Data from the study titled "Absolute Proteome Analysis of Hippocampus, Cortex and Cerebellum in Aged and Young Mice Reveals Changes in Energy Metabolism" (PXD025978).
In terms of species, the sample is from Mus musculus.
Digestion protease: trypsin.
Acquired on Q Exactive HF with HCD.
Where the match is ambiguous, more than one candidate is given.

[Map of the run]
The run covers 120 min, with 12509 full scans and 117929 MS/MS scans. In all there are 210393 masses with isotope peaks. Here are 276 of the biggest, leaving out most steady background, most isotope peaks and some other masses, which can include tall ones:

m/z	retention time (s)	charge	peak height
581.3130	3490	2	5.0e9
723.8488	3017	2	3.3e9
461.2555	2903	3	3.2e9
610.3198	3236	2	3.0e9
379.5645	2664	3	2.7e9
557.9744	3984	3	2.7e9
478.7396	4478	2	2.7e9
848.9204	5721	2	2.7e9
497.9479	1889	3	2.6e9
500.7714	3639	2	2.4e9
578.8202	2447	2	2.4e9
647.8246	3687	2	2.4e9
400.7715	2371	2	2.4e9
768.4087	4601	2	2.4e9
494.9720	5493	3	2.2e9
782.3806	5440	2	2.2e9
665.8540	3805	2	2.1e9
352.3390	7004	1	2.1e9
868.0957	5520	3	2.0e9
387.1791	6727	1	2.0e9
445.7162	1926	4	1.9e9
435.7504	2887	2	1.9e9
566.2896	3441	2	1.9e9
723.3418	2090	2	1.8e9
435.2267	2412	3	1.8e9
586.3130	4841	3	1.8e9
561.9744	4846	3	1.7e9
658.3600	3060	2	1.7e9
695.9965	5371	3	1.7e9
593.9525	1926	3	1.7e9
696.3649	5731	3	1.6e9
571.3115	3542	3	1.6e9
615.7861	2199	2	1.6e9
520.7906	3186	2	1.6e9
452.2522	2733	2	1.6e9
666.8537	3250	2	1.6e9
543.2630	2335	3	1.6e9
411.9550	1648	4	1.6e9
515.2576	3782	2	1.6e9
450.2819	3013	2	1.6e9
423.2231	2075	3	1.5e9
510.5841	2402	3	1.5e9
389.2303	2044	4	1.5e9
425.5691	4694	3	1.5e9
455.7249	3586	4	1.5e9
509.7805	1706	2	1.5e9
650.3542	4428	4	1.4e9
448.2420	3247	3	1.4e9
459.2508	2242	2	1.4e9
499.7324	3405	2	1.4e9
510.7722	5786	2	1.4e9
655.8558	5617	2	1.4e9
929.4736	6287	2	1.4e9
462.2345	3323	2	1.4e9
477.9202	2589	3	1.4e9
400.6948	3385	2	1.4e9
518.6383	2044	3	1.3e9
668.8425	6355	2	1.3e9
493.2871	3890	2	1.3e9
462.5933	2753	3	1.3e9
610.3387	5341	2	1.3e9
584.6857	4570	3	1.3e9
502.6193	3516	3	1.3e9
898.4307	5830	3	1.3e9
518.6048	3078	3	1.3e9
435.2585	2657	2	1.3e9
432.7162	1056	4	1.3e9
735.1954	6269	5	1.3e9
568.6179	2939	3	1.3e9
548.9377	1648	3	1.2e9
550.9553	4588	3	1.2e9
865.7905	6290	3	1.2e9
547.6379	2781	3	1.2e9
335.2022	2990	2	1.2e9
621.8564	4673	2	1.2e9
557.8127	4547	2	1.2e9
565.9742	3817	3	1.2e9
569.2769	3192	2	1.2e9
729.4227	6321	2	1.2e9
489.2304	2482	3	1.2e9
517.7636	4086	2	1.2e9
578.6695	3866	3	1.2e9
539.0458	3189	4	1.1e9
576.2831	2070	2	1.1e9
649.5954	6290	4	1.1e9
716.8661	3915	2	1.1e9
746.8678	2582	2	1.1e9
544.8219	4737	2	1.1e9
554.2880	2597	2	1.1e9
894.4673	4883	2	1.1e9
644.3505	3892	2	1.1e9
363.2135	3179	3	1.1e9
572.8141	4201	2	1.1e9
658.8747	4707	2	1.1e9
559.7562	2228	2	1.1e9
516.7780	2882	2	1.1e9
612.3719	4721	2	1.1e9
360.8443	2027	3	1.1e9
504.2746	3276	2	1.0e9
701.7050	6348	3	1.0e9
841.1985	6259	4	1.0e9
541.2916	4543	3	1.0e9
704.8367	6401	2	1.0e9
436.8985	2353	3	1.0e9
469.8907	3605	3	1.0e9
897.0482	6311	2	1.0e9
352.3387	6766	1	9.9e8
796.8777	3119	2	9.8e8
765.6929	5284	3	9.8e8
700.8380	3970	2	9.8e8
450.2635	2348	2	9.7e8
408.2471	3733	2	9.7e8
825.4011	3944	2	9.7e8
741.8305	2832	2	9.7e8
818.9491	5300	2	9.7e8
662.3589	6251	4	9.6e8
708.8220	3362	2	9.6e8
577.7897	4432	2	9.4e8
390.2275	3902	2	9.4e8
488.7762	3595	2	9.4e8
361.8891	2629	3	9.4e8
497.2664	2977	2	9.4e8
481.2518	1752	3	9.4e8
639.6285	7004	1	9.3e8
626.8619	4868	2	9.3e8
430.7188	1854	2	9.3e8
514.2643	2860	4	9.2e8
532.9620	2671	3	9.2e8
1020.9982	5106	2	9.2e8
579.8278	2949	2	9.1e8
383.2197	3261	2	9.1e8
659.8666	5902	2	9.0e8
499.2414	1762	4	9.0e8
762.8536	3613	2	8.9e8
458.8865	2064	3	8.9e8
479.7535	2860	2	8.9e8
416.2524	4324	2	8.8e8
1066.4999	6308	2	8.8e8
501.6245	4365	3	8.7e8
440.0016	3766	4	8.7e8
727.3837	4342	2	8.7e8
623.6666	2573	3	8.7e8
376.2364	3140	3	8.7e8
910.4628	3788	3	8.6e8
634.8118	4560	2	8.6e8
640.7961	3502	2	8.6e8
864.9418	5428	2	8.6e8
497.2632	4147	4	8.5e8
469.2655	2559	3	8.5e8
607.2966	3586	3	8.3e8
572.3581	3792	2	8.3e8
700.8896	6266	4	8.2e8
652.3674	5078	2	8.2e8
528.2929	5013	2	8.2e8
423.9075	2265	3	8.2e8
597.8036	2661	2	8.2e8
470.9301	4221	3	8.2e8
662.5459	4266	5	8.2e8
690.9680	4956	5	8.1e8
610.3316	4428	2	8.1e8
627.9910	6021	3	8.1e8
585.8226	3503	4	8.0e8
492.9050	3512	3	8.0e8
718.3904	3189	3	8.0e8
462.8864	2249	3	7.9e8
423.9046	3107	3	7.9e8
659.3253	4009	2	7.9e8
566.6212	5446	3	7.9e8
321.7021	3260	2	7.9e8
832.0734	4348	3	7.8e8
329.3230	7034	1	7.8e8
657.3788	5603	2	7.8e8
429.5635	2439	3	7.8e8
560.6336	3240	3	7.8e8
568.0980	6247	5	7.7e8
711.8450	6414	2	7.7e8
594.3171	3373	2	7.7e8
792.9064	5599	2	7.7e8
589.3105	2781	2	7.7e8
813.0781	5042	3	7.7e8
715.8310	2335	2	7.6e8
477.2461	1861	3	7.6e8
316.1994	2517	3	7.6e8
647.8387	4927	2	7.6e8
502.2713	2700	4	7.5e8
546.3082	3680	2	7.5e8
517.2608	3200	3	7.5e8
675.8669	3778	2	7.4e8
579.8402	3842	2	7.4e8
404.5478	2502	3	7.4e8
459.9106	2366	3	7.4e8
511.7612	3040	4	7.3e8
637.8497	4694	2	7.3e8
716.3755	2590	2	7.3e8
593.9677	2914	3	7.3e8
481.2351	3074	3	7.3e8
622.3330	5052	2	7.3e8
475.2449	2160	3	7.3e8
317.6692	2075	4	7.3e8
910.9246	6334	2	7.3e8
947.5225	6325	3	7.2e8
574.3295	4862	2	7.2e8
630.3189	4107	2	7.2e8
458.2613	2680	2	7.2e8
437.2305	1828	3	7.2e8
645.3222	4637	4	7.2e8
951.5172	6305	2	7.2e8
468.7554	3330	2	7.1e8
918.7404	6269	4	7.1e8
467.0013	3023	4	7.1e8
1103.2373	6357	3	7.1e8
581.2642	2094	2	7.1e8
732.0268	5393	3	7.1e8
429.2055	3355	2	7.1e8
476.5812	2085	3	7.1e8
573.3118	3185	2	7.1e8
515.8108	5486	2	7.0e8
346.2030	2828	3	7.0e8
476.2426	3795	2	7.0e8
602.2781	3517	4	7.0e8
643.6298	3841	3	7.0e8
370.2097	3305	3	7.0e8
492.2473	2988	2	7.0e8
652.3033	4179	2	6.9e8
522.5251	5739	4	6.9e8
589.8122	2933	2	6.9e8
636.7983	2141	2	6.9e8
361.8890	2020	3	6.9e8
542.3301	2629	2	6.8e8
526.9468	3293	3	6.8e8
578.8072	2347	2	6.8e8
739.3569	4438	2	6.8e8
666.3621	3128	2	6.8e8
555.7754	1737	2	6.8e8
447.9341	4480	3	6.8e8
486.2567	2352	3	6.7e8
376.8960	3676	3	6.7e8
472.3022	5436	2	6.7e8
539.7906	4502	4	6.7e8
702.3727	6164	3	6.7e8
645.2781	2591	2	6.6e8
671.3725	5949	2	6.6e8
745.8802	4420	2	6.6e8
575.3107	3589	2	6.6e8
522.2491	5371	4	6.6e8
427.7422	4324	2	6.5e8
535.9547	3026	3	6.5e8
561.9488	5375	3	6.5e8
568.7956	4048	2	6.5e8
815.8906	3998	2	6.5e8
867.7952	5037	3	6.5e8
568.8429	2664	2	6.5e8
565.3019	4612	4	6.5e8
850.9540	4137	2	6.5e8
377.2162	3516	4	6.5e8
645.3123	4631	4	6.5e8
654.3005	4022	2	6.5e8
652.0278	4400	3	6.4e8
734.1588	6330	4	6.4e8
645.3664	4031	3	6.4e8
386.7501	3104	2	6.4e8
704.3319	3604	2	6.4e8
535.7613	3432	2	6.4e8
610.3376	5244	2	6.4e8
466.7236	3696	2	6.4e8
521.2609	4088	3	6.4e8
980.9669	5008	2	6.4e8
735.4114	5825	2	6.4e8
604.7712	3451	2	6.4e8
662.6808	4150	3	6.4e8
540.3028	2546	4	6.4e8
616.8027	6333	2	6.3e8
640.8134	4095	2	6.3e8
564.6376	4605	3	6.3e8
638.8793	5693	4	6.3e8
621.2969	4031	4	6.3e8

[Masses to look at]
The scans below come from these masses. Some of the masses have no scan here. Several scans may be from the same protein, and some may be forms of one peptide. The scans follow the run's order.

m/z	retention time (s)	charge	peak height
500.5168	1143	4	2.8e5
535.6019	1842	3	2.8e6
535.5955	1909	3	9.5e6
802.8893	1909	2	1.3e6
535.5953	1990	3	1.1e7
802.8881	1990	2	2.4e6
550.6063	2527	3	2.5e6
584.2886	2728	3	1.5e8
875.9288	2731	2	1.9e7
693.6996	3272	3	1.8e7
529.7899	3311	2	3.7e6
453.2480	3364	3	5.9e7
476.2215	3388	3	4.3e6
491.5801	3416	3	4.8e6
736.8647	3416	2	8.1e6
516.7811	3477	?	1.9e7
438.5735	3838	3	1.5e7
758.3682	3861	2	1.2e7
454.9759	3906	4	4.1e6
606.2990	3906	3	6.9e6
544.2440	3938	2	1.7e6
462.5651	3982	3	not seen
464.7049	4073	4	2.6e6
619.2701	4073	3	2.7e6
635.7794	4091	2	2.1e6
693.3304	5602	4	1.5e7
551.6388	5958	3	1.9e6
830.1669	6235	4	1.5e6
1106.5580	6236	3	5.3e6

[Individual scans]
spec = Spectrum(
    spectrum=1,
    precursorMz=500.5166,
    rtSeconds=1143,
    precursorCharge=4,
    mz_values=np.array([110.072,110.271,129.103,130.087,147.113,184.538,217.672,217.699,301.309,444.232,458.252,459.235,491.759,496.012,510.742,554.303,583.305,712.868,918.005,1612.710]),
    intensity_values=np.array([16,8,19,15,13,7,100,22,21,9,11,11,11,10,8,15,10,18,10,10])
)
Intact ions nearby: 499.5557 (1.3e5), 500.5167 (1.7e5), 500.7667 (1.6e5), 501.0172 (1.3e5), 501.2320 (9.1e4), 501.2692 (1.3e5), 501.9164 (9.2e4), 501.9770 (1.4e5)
Ions assigned: -
Proposed peptide: unidentified

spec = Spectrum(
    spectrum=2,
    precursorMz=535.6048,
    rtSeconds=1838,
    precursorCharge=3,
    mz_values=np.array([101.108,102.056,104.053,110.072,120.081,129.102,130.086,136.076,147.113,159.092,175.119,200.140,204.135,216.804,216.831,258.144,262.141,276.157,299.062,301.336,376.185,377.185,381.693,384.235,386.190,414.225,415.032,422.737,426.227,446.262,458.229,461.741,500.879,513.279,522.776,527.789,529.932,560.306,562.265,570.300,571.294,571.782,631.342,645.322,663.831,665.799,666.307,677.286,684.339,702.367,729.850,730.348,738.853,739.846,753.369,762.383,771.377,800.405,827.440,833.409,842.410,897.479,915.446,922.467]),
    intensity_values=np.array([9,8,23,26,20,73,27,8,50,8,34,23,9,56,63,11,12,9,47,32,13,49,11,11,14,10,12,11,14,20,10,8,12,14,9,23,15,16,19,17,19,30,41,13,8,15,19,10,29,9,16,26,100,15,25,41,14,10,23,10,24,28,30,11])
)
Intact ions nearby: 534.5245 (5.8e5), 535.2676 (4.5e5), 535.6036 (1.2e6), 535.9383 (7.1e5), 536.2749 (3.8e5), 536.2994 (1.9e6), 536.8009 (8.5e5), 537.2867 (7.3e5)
Ions assigned: K immonium 101.108, E immonium 102.056, M immonium 104.053, y1-H2O 129.102, y1-NH3 130.086, y1 147.113, y2-H2O 258.144, y2 276.157, b7-H2O²⁺ 377.185, y7²⁺ 381.693, b3 384.235, b7²⁺ 386.190, y4 446.262, b4 513.279, y5 560.306, b5 570.300, y6 631.342, b6 684.339, b7-H2O 753.369, y7 762.383, b7 771.377, y8 833.409, b8 842.410
Proposed peptide: RLNEGNSAMANGIEK isolated at M+1 (prob. 90%)

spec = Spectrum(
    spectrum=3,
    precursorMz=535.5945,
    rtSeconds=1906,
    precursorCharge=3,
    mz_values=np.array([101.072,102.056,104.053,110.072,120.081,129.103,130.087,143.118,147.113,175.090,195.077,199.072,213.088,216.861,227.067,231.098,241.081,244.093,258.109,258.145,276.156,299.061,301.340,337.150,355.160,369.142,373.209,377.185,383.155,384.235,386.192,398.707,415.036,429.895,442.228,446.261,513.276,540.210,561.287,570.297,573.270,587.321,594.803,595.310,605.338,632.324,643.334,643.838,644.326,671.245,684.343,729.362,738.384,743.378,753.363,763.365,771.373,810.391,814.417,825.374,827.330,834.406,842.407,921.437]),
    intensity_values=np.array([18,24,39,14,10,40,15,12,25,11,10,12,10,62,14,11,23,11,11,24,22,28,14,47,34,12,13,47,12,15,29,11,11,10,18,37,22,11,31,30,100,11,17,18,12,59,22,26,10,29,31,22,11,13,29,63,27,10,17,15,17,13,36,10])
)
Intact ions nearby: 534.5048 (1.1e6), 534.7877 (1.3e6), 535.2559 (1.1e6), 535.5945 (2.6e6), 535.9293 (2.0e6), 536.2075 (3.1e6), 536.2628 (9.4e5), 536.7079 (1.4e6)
Ions assigned: E immonium 102.056, M immonium 104.053, y1-H2O 129.103, y1-NH3 130.087, y1 147.113, int. NE 244.093, y2-H2O 258.145, y2 276.156, b7-H2O²⁺ 377.185, b3 384.235, b7²⁺ 386.192, y4 446.261, b4 513.276, y5 561.287, b5 570.297, y6 632.324, b6 684.343, a7 743.378, b7-H2O 753.363, y7 763.365, b7 771.373, a8 814.417, b8-NH3 825.374, y8 834.406, b8 842.407, y9 921.437
Proposed peptide: RLNEGNSAMAN(deam)GIEK (prob. 99%)

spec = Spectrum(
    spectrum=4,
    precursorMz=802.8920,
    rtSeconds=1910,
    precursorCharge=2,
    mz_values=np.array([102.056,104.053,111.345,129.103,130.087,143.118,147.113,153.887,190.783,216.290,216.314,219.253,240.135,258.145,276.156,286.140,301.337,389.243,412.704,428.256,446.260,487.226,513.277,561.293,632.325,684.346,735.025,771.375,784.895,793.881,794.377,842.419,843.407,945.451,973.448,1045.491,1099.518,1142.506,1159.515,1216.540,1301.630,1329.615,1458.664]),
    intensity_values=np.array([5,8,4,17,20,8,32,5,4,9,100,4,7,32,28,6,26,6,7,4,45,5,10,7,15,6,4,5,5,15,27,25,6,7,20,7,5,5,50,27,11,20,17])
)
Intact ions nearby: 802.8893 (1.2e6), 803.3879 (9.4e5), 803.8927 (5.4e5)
Same neutral mass as scan 3, at another charge and at about the same time. Shared peaks include scan 3's b6, b7, b8, y1, y2, y4, y5 and y6.
Ions assigned: E immonium 102.056, M immonium 104.053, y1-H2O 129.103, y1-NH3 130.087, y1 147.113, y2-H2O 258.145, y2 276.156, int. N(deam)GI 286.140, y3 389.243, b8-H2O²⁺ 412.704, y4-H2O 428.256, y4 446.260, b9²⁺ 487.226, b4 513.277, y5 561.293, y6 632.325, b6 684.346, b7 771.375, precursor-H2O²⁺ 793.881, precursor-NH3²⁺ 794.377, b8 842.419, b9 973.448, b11-NH3 1142.506, b11 1159.515, b12 1216.540, a13 1301.630, b13 1329.615, b14 1458.664
Proposed peptide: RLNEGNSAMAN(deam)GIEK (prob. 99%)

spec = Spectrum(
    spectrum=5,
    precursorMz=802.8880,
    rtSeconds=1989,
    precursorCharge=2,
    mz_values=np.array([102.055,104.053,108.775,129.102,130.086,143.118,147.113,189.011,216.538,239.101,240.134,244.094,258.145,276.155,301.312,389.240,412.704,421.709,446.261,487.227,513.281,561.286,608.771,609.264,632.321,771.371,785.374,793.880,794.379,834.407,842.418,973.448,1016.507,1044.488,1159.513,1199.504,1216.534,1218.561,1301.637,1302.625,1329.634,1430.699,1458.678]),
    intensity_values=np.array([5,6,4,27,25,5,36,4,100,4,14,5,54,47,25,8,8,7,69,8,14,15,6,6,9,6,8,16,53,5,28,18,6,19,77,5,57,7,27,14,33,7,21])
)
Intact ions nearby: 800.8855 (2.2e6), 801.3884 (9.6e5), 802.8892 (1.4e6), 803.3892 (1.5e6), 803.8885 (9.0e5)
Same neutral mass as scan 3, at another charge. Shared peaks include that scan's b7, b8, y1, y2, y4, y5, y6 and y8.
Ions assigned: E immonium 102.055, M immonium 104.053, y1-H2O 129.102, y1-NH3 130.086, y1 147.113, int. NE 244.094, y2-H2O 258.145, y2 276.155, y3 389.240, b8-H2O²⁺ 412.704, b8²⁺ 421.709, y4 446.261, b9²⁺ 487.227, b4 513.281, y5 561.286, b12²⁺ 608.771, y6 632.321, b7 771.371, precursor-H2O²⁺ 793.880, precursor-NH3²⁺ 794.379, y8 834.407, b8 842.418, b9 973.448, b10 1044.488, b11 1159.513, b12-NH3 1199.504, b12 1216.534, b13 1329.634, b14 1458.678
Proposed peptide: RLNEGNSAMAN(deam)GIEK (prob. 99%)

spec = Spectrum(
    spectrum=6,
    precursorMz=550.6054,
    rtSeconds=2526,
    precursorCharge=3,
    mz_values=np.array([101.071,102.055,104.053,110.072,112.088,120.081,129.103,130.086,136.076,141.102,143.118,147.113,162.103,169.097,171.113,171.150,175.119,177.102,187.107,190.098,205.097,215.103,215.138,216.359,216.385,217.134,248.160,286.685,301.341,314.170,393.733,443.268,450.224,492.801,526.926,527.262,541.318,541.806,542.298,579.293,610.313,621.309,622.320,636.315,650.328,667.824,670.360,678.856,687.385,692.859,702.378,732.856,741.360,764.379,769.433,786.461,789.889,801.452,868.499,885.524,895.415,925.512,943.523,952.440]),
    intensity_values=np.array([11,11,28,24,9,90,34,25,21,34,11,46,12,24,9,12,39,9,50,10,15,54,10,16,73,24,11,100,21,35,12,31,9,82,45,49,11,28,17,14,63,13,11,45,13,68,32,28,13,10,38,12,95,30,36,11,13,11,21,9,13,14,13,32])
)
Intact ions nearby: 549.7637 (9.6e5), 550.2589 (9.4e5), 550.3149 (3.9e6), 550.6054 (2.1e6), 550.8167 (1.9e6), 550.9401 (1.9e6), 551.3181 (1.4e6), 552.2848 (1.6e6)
Ions assigned: Q immonium 101.071, R-NH3 immonium 112.088, F immonium 120.081, y1-H2O 129.103, y1-NH3 130.086, a2 141.102, y1 147.113, b2 169.097, y2 248.160, y13³⁺ 526.926, y13³⁺ 13C 527.262, y10²⁺ 610.313, y11²⁺ 667.824, y12²⁺ 741.360, y13²⁺ 789.889
Proposed peptide: APFDSRFPNQNQTK (prob. 90%)

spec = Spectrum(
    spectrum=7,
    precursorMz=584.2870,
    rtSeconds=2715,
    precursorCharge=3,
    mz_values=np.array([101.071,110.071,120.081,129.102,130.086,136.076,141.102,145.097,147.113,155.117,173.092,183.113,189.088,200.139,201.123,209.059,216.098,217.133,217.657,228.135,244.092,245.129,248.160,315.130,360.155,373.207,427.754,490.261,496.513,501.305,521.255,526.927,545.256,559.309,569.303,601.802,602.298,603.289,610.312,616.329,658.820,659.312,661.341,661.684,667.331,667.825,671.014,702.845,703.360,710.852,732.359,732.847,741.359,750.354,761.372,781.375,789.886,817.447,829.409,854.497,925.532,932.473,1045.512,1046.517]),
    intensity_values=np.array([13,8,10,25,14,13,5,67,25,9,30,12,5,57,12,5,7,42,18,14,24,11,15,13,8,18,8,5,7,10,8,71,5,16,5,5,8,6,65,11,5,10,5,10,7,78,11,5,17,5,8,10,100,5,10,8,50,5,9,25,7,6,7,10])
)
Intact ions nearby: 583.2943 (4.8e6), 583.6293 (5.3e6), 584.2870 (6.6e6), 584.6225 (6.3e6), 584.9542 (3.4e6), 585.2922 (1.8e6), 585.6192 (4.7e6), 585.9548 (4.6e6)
Compared with scan 6, the neutral mass is about 101.04 Da heavier. Shared peaks include scan 6's y1, y2, y10²⁺, y11²⁺, y12²⁺, y13²⁺ and y13³⁺.
Ions assigned: Q immonium 101.071, F immonium 120.081, y1-H2O 129.102, y1-NH3 130.086, a2 145.097, y1 147.113, b2 173.092, int. PF-CO 217.133, int. PF 245.129, y2 248.160, int. PFD 360.155, y4 490.261, y13³⁺ 526.927, y10-NH3²⁺ 601.802, int. PFDSR 603.289, y10²⁺ 610.312, y11-H2O²⁺ 658.820, y11-NH3²⁺ 659.312, y11²⁺ 667.825, y6 732.359, y12-NH3²⁺ 732.847, y12²⁺ 741.359, int. PFDSRF 750.354, y13-NH3²⁺ 781.375, y13²⁺ 789.886, y7 829.409
Proposed peptide: TAPFDSRFPNQNQTK (prob. 99%)
Looks chimeric with: NLTSSSLNDISDKPEK [z=3] - b2 228.135, y3 373.207, y4 501.305, y5 616.329, b7 703.360, b10 1045.512

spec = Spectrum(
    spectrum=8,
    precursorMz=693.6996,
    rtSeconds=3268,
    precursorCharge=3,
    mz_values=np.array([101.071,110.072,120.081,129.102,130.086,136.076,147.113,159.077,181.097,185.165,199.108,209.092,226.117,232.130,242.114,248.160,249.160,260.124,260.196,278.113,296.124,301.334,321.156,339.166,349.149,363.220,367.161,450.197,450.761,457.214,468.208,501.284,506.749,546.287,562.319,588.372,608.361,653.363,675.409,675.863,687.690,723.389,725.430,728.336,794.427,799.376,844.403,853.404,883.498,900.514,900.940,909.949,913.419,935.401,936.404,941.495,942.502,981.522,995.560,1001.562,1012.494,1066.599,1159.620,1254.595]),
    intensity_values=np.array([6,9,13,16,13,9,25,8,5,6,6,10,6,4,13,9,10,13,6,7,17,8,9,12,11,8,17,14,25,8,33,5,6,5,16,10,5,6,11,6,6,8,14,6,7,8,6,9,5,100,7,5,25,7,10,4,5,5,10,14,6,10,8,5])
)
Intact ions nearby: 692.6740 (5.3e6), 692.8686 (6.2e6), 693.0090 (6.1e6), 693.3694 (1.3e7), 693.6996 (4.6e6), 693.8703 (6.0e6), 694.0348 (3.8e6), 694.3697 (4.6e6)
Ions assigned: -
Proposed peptide: no confident match
Seems to contain ions of: DFMRQAGEVTFADAHRPK [z=3] - y1 147.113, y5 608.361, y6 723.389, y7 794.427, b8 935.401, y8 941.495

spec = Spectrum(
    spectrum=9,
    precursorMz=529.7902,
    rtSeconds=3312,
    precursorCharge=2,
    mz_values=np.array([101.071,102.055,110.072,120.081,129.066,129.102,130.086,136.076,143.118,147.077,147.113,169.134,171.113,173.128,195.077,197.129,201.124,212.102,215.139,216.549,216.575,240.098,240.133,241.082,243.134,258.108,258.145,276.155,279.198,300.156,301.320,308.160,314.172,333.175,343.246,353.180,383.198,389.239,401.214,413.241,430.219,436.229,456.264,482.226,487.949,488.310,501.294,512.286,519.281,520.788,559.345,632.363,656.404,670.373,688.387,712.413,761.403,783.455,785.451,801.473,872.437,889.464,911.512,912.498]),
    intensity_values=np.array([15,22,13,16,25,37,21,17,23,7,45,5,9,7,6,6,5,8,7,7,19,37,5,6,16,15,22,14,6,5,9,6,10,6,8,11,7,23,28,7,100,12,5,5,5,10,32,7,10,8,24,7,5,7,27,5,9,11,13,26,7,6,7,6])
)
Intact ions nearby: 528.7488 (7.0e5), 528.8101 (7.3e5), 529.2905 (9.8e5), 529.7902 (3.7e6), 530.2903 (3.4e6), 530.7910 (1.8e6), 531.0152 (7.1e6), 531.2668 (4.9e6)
Ions assigned: Q immonium 101.071, a1 102.055, y1-H2O 129.102, y1-NH3 130.086, y1 147.113, b2-H2O 240.098, b2-NH3 241.082, b2 258.108, y2-H2O 258.145, y2 276.155, int. EAV 300.156, int. LEA 314.172, b3-H2O 353.180, y3 389.239, int. LEAV 413.241, y8-H2O²⁺ 456.264, b4-H2O 482.226, y4 488.310, precursor-H2O²⁺ 520.788, y5 559.345, y6-H2O 670.373, y6 688.387, y7-H2O 783.455, y7 801.473, y8-H2O 911.512, y8-NH3 912.498
Proposed peptide: EQLEAVLEK (prob. 99%)
Looks chimeric with: GIQEIADSVK [z=2] - b2 171.113, y5 519.281, y6 632.363, y7 761.403, y8 889.464

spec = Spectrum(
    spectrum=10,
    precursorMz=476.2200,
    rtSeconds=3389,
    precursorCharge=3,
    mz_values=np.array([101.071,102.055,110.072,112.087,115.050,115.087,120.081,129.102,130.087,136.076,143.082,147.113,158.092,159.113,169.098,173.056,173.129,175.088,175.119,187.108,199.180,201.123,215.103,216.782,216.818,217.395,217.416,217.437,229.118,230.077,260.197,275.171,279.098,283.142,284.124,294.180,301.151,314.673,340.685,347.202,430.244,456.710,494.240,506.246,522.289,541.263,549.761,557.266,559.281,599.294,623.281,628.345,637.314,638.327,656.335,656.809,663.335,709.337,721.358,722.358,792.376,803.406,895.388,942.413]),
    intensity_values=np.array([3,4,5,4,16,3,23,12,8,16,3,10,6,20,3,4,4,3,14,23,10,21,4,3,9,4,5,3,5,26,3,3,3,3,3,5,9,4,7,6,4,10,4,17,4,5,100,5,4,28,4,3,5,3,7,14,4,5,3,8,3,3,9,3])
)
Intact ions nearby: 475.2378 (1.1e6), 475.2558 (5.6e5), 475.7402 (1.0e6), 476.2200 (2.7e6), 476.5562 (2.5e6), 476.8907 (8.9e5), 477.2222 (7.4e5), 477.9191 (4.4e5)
Ions assigned: E immonium 102.055, R-NH3 immonium 112.087, b2 115.050, Y immonium 136.076, y1-NH3 158.092, int. VS-CO 159.113, int. VS-H2O 169.098, y1 175.119, int. VS 187.108, int. DV 215.103, b3 230.077, y4²⁺ 340.685, y6²⁺ 456.710, y7²⁺ 506.246, y8²⁺ 549.761, y9²⁺ 599.294, y10²⁺ 656.809, y4-NH3 663.335, y5-NH3 792.376, y6-NH3 895.388
Proposed peptide: GGDVSVCEWYRR (prob. 90%)
Looks chimeric with: DGVREVFEM(ox)ATR [z=3] - b2 173.056, y3 347.202, y4 494.240, b5 557.266, y5 623.281, b6 656.335, b7 803.406

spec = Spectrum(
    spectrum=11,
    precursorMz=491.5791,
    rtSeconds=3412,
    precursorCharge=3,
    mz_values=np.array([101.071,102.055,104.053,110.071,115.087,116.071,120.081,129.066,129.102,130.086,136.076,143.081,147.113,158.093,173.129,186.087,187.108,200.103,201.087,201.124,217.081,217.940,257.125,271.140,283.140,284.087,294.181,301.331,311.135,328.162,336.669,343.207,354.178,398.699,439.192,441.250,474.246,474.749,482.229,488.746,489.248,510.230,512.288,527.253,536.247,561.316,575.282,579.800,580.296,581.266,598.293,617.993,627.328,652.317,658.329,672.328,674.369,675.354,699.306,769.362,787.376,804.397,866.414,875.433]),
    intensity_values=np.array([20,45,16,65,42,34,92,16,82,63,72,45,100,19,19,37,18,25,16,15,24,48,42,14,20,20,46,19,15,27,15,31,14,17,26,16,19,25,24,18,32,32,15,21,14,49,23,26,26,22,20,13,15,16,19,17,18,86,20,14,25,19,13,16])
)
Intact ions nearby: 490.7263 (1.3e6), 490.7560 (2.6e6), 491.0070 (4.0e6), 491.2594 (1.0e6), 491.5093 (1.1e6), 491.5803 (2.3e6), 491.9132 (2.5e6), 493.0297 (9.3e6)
Ions assigned: E immonium 102.055, a2 115.087, y1 116.071, F immonium 120.081, b2 143.081, y2 187.108, int. AAG 200.103, b3 257.125, int. AAAG 271.140, b4-NH3 311.135, b4 328.162, y3 343.207, b7-NH3 510.230, b7 527.253, y5 561.316, b8-NH3 581.266, b8 598.293, y6-NH3 658.329, y6 675.354, y7-NH3 787.376, y7 804.397, y8 875.433
Proposed peptide: AANAAAGAAENAFRAP (prob. 99%)

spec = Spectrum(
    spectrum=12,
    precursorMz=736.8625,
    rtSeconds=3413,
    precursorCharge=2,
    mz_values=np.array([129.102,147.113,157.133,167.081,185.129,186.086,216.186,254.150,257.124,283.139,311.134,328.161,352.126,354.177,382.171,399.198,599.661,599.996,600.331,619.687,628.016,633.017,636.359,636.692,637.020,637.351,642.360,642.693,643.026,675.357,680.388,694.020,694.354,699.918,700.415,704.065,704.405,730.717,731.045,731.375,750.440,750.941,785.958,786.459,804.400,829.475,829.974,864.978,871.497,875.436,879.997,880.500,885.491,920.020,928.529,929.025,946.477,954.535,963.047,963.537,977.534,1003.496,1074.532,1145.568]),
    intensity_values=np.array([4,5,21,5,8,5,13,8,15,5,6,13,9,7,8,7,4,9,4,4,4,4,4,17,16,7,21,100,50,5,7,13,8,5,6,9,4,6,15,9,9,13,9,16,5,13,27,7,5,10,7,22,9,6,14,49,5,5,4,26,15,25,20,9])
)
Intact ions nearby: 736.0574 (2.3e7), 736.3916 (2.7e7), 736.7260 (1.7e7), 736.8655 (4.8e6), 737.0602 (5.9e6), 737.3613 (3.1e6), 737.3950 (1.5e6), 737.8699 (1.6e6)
Same neutral mass as scan 11, at another charge and at about the same time. Shared peaks include that scan's b3, b4, y6, y7 and y8.
Ions assigned: b3 257.124, b4-NH3 311.134, b4 328.161, b5-NH3 382.171, b5 399.198, y6 675.357, y7 804.400, y8 875.436, y9 946.477, y10 1003.496, y11 1074.532, y12 1145.568
Proposed peptide: AANAAAGAAENAFRAP (prob. 99%)

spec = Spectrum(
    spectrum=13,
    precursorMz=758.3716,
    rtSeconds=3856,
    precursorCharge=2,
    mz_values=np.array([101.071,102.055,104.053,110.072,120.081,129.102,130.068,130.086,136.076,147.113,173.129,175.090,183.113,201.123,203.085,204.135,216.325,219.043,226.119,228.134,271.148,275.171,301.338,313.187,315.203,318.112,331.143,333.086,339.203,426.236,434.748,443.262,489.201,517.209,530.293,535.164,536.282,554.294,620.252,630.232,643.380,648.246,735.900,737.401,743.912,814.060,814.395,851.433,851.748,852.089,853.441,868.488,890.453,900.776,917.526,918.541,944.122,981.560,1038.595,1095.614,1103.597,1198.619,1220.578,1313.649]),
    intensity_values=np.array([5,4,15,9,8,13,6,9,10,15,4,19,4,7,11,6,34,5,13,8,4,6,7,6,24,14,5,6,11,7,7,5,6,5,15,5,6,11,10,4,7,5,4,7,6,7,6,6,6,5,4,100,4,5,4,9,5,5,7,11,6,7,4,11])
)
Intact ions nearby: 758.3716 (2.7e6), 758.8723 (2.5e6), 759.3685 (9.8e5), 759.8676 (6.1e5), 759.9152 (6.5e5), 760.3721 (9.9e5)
Ions assigned: Q immonium 101.071, M immonium 104.053, y1-H2O 129.102, y1-NH3 130.086, y1 147.113, a2 175.090, y2-NH3 201.123, b2 203.085, int. DC 219.043, int. PQ 226.119, int. GGL 228.134, y3 315.203, b3 318.112, int. CGGL 331.143, int. DCGG 333.086, int. LPQ 339.203, y4-NH3 426.236, y8²⁺ 434.748, y4 443.262, y5 530.293, b6 535.164, int. PQISQ 554.294, a7 620.252, b7-H2O 630.232, y6 643.380, b7 648.246, y8 868.488, y10 1038.595, y11 1095.614, y12 1198.619, y13 1313.649
Proposed peptide: MADCGGLPQISQPAK (prob. 99%)

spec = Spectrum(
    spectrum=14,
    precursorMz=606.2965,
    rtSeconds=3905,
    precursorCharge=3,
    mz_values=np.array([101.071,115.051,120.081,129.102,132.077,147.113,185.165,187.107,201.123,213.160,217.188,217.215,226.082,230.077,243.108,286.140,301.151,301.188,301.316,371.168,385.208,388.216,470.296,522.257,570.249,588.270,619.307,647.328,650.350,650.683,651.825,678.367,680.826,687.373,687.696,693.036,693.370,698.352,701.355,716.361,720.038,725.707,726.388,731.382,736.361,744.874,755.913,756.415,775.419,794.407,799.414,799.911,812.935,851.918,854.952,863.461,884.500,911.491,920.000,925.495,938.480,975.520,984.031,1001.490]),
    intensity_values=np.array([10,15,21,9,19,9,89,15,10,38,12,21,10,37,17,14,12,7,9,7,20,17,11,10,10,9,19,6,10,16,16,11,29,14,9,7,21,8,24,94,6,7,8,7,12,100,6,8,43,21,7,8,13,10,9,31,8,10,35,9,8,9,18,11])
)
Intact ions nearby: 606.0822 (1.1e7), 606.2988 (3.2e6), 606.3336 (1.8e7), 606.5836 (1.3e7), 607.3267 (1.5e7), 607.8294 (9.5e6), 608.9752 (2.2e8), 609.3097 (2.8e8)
Against scan 10, the neutral mass is about 390.23 Da heavier. Shared peaks include scan 10's b2 and b3. Shifted by that mass, divided by the ion's charge: that scan's y6²⁺ to 651.825 (y9²⁺ here), y7²⁺ to 701.355 (y10²⁺ here), y8²⁺ to 744.874 (y11²⁺ here), y9²⁺ to 794.407 (y12²⁺ here), y10²⁺ to 851.918 (y13²⁺ here).
Ions assigned: b2 115.051, y1-H2O 129.102, y1 147.113, b3 230.077, y9²⁺ 651.825, y10²⁺ 701.355, y11-NH3²⁺ 736.361, y11²⁺ 744.874, y12²⁺ 794.407, y13²⁺ 851.918, y6 884.500
Proposed peptide: GGDVSVCEWYRRVYK (prob. 99%)

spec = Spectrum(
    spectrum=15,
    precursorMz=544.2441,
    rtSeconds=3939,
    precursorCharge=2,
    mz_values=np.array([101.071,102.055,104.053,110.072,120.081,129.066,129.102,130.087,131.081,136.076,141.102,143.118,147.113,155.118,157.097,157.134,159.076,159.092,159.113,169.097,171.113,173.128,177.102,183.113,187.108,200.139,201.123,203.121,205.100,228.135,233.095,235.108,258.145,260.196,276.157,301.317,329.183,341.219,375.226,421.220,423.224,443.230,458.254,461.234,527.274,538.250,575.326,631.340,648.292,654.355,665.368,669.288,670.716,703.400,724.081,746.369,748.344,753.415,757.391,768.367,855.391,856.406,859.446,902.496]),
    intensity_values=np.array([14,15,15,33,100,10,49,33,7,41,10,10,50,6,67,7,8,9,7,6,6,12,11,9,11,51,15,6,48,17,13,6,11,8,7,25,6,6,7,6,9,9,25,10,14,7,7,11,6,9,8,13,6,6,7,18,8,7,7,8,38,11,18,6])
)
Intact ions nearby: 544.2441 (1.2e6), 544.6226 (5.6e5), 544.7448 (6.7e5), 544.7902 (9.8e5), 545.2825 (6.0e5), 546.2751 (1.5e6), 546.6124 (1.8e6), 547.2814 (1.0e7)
Ions assigned: E immonium 102.055, M immonium 104.053, F immonium 120.081, y1-H2O 129.102, y1-NH3 130.087, y1 147.113, a2 205.100, b2 233.095, y2-H2O 258.145, y2 276.157, y3 423.224, y4 538.250, y5 669.288, y6 768.367, y7 855.391
Proposed peptide: TMSVMDFEK (prob. 99%)
Looks chimeric with: NLLDAVDQAK [z=2] - b2 228.135, b3 341.219, y4 461.234, y6 631.340, y7 746.369, y8 859.446

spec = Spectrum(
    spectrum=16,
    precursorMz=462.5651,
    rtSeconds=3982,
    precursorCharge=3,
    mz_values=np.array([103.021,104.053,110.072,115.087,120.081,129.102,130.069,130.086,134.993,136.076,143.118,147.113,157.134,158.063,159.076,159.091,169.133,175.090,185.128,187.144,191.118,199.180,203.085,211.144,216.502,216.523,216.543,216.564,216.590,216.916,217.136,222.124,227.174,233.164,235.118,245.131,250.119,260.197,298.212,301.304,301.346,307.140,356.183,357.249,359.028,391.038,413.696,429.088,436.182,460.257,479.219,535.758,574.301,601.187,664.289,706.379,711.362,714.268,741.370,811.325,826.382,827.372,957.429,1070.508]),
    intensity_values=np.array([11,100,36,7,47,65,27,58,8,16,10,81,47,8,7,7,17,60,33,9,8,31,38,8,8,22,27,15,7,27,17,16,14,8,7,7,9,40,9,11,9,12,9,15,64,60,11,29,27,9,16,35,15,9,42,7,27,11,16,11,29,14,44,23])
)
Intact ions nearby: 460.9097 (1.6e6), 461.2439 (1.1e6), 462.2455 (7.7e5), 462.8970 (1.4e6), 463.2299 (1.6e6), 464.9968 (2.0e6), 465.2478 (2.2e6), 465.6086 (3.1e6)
Ions assigned: M immonium 104.053, H immonium 110.072, y1-H2O 129.102, y1-NH3 130.086, y1 147.113, int. AI-CO 157.134, a2 175.090, int. AI 185.128, int. IL-CO 199.180, b2 203.085, int. PI 211.144, int. LM-CO 217.136, int. IL 227.174, int. LM 245.131, y2 260.197, int. AIL 298.212, y6²⁺ 356.183, y3 357.249, y7²⁺ 413.696, y4 460.257, y8²⁺ 479.219, y9²⁺ 535.758, y5 574.301, y6 711.362, y7 826.382, y8 957.429, y9 1070.508
Proposed peptide: MAILMDHNCPIK (prob. 90%)

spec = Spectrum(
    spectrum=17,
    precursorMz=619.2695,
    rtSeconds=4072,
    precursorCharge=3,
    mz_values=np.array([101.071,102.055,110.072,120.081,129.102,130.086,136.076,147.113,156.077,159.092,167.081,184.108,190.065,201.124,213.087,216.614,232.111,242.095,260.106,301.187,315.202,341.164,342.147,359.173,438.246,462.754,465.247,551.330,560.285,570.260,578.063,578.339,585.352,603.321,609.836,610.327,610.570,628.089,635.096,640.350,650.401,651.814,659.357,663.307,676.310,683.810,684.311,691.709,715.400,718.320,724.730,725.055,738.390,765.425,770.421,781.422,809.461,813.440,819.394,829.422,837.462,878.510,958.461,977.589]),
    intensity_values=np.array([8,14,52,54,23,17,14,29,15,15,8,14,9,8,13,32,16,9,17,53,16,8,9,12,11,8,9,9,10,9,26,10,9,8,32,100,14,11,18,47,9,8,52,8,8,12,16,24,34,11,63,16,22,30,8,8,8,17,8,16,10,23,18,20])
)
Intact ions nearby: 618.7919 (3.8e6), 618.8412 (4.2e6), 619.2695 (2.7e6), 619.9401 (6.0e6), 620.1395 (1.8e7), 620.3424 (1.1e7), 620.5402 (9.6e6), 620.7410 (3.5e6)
Ions assigned: Q immonium 101.071, E immonium 102.055, H immonium 110.072, F immonium 120.081, y1-H2O 129.102, y1-NH3 130.086, Y immonium 136.076, y1 147.113, W immonium 159.092, a2 190.065, y11-NH3²⁺ 718.320, y6 819.394
Proposed peptide: NCWQNYLDFHRCEK (prob. 60%) or another sequence or form (prob. 40%)
Looks chimeric with: QMVIDVLHPGK [z=2] - b2 260.106, y3 301.187, b3 359.173, y4 438.246, y5 551.330, y6 650.401, y7 765.425, y8 878.510

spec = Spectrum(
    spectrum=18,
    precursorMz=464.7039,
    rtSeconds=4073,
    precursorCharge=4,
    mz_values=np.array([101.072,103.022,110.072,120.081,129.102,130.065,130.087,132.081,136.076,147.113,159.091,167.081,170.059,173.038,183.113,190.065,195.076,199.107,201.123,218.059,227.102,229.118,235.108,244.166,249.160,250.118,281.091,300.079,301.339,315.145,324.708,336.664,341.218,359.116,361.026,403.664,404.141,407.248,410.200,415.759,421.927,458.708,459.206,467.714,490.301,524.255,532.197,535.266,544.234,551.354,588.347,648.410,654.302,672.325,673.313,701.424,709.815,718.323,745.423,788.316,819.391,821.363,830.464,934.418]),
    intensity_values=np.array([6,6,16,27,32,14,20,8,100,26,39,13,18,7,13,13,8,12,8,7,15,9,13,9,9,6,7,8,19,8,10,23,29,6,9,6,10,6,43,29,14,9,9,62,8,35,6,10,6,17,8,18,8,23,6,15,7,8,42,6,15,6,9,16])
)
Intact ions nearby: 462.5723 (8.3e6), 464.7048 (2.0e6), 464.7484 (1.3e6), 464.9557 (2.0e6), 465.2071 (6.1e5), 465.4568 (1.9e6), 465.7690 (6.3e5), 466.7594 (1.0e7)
Ions assigned: Q immonium 101.072, H immonium 110.072, F immonium 120.081, y1-H2O 129.102, y1-NH3 130.087, Y immonium 136.076, y1 147.113, W immonium 159.091, a2 190.065, int. LD-CO 201.123, b2 218.059, int. LD 229.118, int. WQ 315.145, y5²⁺ 336.664, b3 404.141, y6²⁺ 410.200, y7-H2O²⁺ 458.708, y7-H2O²⁺ 13C 459.206, y7²⁺ 467.714, y8²⁺ 524.255, b4 532.197, y4 535.266, y5 672.325, y11-NH3²⁺ 718.323, y6 819.391, y7 934.418
Proposed peptide: NCWQNYLDFHRCEK (prob. 99%)

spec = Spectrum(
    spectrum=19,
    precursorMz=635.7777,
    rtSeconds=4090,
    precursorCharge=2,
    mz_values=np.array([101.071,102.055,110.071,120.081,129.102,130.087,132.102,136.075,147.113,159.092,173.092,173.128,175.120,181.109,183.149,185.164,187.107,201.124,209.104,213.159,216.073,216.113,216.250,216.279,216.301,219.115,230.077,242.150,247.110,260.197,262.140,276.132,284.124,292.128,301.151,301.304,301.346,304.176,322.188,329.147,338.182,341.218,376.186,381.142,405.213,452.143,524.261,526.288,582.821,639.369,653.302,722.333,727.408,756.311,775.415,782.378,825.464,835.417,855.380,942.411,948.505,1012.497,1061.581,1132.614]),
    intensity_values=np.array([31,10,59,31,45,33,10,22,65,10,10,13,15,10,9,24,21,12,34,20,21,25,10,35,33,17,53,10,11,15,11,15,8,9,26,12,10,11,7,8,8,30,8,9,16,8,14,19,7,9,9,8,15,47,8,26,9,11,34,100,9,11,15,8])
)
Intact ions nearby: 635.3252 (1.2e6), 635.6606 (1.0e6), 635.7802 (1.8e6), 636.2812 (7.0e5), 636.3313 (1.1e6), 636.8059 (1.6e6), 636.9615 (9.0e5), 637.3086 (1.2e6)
Ions assigned: E immonium 102.055, Y immonium 136.075, W immonium 159.092, y1 175.120, b3 230.077, a4 301.151, b4 329.147, y2 338.182, y3 524.261, y4 653.302, y5 756.311, y6 855.380, y7 942.411
Proposed peptide: GGDVSVCEWYR (prob. 99%)

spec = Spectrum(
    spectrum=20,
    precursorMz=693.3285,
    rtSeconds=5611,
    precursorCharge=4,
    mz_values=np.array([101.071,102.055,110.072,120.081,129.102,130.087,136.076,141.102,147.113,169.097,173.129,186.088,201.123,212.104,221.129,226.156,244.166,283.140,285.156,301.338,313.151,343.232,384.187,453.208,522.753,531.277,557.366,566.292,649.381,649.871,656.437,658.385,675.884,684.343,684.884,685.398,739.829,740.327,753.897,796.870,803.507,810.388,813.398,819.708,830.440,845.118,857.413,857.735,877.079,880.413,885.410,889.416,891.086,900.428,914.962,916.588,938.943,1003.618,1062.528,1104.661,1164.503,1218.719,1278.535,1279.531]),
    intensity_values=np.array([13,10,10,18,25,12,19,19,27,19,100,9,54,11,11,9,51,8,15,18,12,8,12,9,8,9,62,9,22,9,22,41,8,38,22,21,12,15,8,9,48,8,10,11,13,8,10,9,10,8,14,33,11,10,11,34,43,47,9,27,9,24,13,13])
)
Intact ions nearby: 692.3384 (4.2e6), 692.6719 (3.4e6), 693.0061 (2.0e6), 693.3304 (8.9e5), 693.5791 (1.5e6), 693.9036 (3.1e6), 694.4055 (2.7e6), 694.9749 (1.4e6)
Ions assigned: -
Proposed peptide: unidentified

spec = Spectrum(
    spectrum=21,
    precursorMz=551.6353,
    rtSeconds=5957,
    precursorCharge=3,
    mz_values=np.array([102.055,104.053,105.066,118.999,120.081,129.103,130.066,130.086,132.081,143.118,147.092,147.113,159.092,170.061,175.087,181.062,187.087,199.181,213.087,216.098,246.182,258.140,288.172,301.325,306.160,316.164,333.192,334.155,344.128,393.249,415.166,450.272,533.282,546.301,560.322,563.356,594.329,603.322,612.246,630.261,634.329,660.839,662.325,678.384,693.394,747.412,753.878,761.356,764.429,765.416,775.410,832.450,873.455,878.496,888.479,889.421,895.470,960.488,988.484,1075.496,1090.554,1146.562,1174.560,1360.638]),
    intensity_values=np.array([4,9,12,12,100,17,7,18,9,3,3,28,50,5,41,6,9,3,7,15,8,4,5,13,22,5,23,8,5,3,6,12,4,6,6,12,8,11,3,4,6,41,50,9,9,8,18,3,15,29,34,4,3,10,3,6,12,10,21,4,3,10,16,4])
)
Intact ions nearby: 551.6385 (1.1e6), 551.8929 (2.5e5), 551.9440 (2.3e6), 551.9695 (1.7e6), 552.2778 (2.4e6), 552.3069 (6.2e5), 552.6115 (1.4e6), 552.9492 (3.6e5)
Ions assigned: E immonium 102.055, F immonium 120.081, y1-H2O 129.103, y1-NH3 130.086, y1 147.113, y2 246.182, b4-H2O²⁺ 258.140, y3 393.249, y4 450.272, b4 533.282, y5 563.356, a5 634.329, b5 662.325, y6 678.384, y7-H2O 747.412, y7 765.416, b6 775.410, y8 878.496, b9 1090.554
Proposed peptide: RQFTELLSDIGFVK (prob. 90%)

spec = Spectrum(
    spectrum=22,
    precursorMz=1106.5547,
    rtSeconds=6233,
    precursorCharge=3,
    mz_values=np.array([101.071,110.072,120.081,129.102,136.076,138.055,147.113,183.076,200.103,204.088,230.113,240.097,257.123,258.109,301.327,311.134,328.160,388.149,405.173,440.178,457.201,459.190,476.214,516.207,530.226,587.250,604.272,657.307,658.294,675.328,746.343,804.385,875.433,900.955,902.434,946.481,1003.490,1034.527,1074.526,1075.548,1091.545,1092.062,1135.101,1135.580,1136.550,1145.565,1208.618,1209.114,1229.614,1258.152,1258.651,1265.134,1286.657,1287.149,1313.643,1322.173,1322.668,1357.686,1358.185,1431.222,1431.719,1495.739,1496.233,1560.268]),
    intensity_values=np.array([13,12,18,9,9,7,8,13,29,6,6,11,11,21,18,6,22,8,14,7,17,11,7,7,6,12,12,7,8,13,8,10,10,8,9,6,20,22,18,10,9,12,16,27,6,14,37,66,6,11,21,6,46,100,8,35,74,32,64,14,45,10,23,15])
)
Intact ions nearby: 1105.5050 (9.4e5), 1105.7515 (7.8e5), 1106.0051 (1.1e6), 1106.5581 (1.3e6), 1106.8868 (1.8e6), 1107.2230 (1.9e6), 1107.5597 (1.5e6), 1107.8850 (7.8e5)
Relative to scan 12, this peptide measures about 1844.93 Da heavier. The peaks in common include that scan's y7, y8, y9, y10, y11 and y12.
Ions assigned: Q immonium 101.071, F immonium 120.081, b2-NH3 183.076, b2 200.103, int. QE-CO 230.113, int. QE-H2O 240.097, int. QQ 257.123, int. QE 258.109, b3-NH3 311.134, b3 328.160, int. QEF 405.173, b4-NH3 440.178, b4 457.201, int. QEFA 476.214, b5-NH3 587.250, b5 604.272, b6-H2O 657.307, b7 746.343, y7 804.385, y8 875.433, y19²⁺ 900.955, b9 902.434, y9 946.481, y10 1003.490, y22²⁺ 1034.527, y11 1074.526, y23²⁺ 1091.545, b11 1136.550, y12 1145.565, y25²⁺ 1208.618, y25²⁺ 13C 1209.114, y26²⁺ 1258.152, y26²⁺ 13C 1258.651, y27²⁺ 1286.657, y27²⁺ 13C 1287.149, y29²⁺ 1357.686, y29²⁺ 13C 1358.185, y30²⁺ 1431.222, y31²⁺ 1495.739, y31²⁺ 13C 1496.233
Proposed peptide: AQQEFAAGVFSNPAVRTAAANAAAGAAENAFRAP (prob. 99%)

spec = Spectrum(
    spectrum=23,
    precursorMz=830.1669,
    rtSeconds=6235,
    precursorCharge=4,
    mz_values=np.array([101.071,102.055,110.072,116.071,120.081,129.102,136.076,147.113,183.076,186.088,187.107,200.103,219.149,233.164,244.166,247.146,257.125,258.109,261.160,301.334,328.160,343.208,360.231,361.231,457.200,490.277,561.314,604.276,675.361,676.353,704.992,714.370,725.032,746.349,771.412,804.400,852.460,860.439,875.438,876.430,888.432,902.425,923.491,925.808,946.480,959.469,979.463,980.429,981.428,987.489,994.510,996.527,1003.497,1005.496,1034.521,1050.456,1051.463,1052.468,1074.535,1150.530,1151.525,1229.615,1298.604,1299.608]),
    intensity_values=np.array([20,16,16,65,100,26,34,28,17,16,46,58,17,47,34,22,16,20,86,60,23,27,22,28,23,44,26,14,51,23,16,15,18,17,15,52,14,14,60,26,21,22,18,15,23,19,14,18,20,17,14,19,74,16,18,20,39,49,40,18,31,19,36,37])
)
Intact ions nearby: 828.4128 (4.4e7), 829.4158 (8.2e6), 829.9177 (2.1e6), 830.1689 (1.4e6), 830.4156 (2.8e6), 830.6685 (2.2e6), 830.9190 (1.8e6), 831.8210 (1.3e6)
The same neutral mass as scan 22, at another charge and at about the same time. Shared peaks include scan 22's b7, b9, y7, y8, y9, y10, y11 and y22²⁺.
Ions assigned: Q immonium 101.071, E immonium 102.055, y1 116.071, F immonium 120.081, b2-NH3 183.076, int. AN 186.088, y2 187.107, b2 200.103, int. VF-CO 219.149, int. VF 247.146, int. QQ 257.125, int. QE 258.109, b3 328.160, y3 343.208, b4 457.200, y4 490.277, y5 561.314, b5 604.276, y6 675.361, b7 746.349, y7 804.400, y8 875.438, b9 902.425, y9 946.480, b20²⁺ 994.510, y10 1003.497, y22²⁺ 1034.521, y11 1074.535
Proposed peptide: AQQEFAAGVFSNPAVRTAAANAAAGAAENAFRAP (prob. 99%)

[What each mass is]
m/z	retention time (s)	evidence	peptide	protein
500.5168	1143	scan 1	unassigned	-
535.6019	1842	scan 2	RLNEGNSAMANGIEK isolated at M+1	Septin9
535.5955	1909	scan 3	RLNEGNSAMAN(deam)GIEK	Septin9
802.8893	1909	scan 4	RLNEGNSAMAN(deam)GIEK	Septin9
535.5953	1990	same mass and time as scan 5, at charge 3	RLNEGNSAMAN(deam)GIEK	Septin9
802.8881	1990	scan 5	RLNEGNSAMAN(deam)GIEK	Septin9
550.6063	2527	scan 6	APFDSRFPNQNQTK	Cox6b1
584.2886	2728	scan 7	TAPFDSRFPNQNQTK	Cox6b1
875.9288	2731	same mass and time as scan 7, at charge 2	TAPFDSRFPNQNQTK	Cox6b1
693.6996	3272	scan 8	unassigned	-
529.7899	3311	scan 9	EQLEAVLEK	Tmem94
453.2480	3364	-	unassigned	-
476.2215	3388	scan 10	GGDVSVCEWYRR	Cox6b1
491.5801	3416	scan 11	AANAAAGAAENAFRAP	Scamp3
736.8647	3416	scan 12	AANAAAGAAENAFRAP	Scamp3
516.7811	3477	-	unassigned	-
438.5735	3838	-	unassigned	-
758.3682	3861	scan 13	MADCGGLPQISQPAK	Ndrg1
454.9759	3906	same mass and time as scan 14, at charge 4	GGDVSVCEWYRRVYK	Cox6b1
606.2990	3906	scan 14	GGDVSVCEWYRRVYK	Cox6b1
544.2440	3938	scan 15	TMSVMDFEK	Dhx57
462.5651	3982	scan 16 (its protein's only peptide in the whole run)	MAILMDHNCPIK	Slc18a2 (rests on one peptide)
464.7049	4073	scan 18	NCWQNYLDFHRCEK	Cox6b1
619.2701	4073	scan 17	NCWQNYLDFHRCEK (uncertain)	Cox6b1, if the peptide is right
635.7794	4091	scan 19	GGDVSVCEWYR	Cox6b1
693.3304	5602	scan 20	unassigned	-
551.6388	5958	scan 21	RQFTELLSDIGFVK	Dhx57
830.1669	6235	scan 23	AQQEFAAGVFSNPAVRTAAANAAAGAAENAFRAP	Scamp3
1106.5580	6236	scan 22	AQQEFAAGVFSNPAVRTAAANAAAGAAENAFRAP	Scamp3

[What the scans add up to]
- Scans 6, 7, 10, 14, 18 and 19: 6 peptides of Cytochrome c oxidase subunit 6B1 (Cox6b1, P56391). These scans cover residues 14-42 and 48-62 of its 86 residues. Scan 17 may belong here too.
- Scans 11, 12, 22 and 23: 2 peptides of Secretory carrier-associated membrane protein 3 (Scamp3, O35609). These scans cover residues 316-349 of its 349 residues.
- Scans 15 and 21: 2 peptides of Putative ATP-dependent RNA helicase DHX57 (Dhx57, Q6P5D3). These scans cover residues 819-827 and 1166-1179 of its 1388 residues.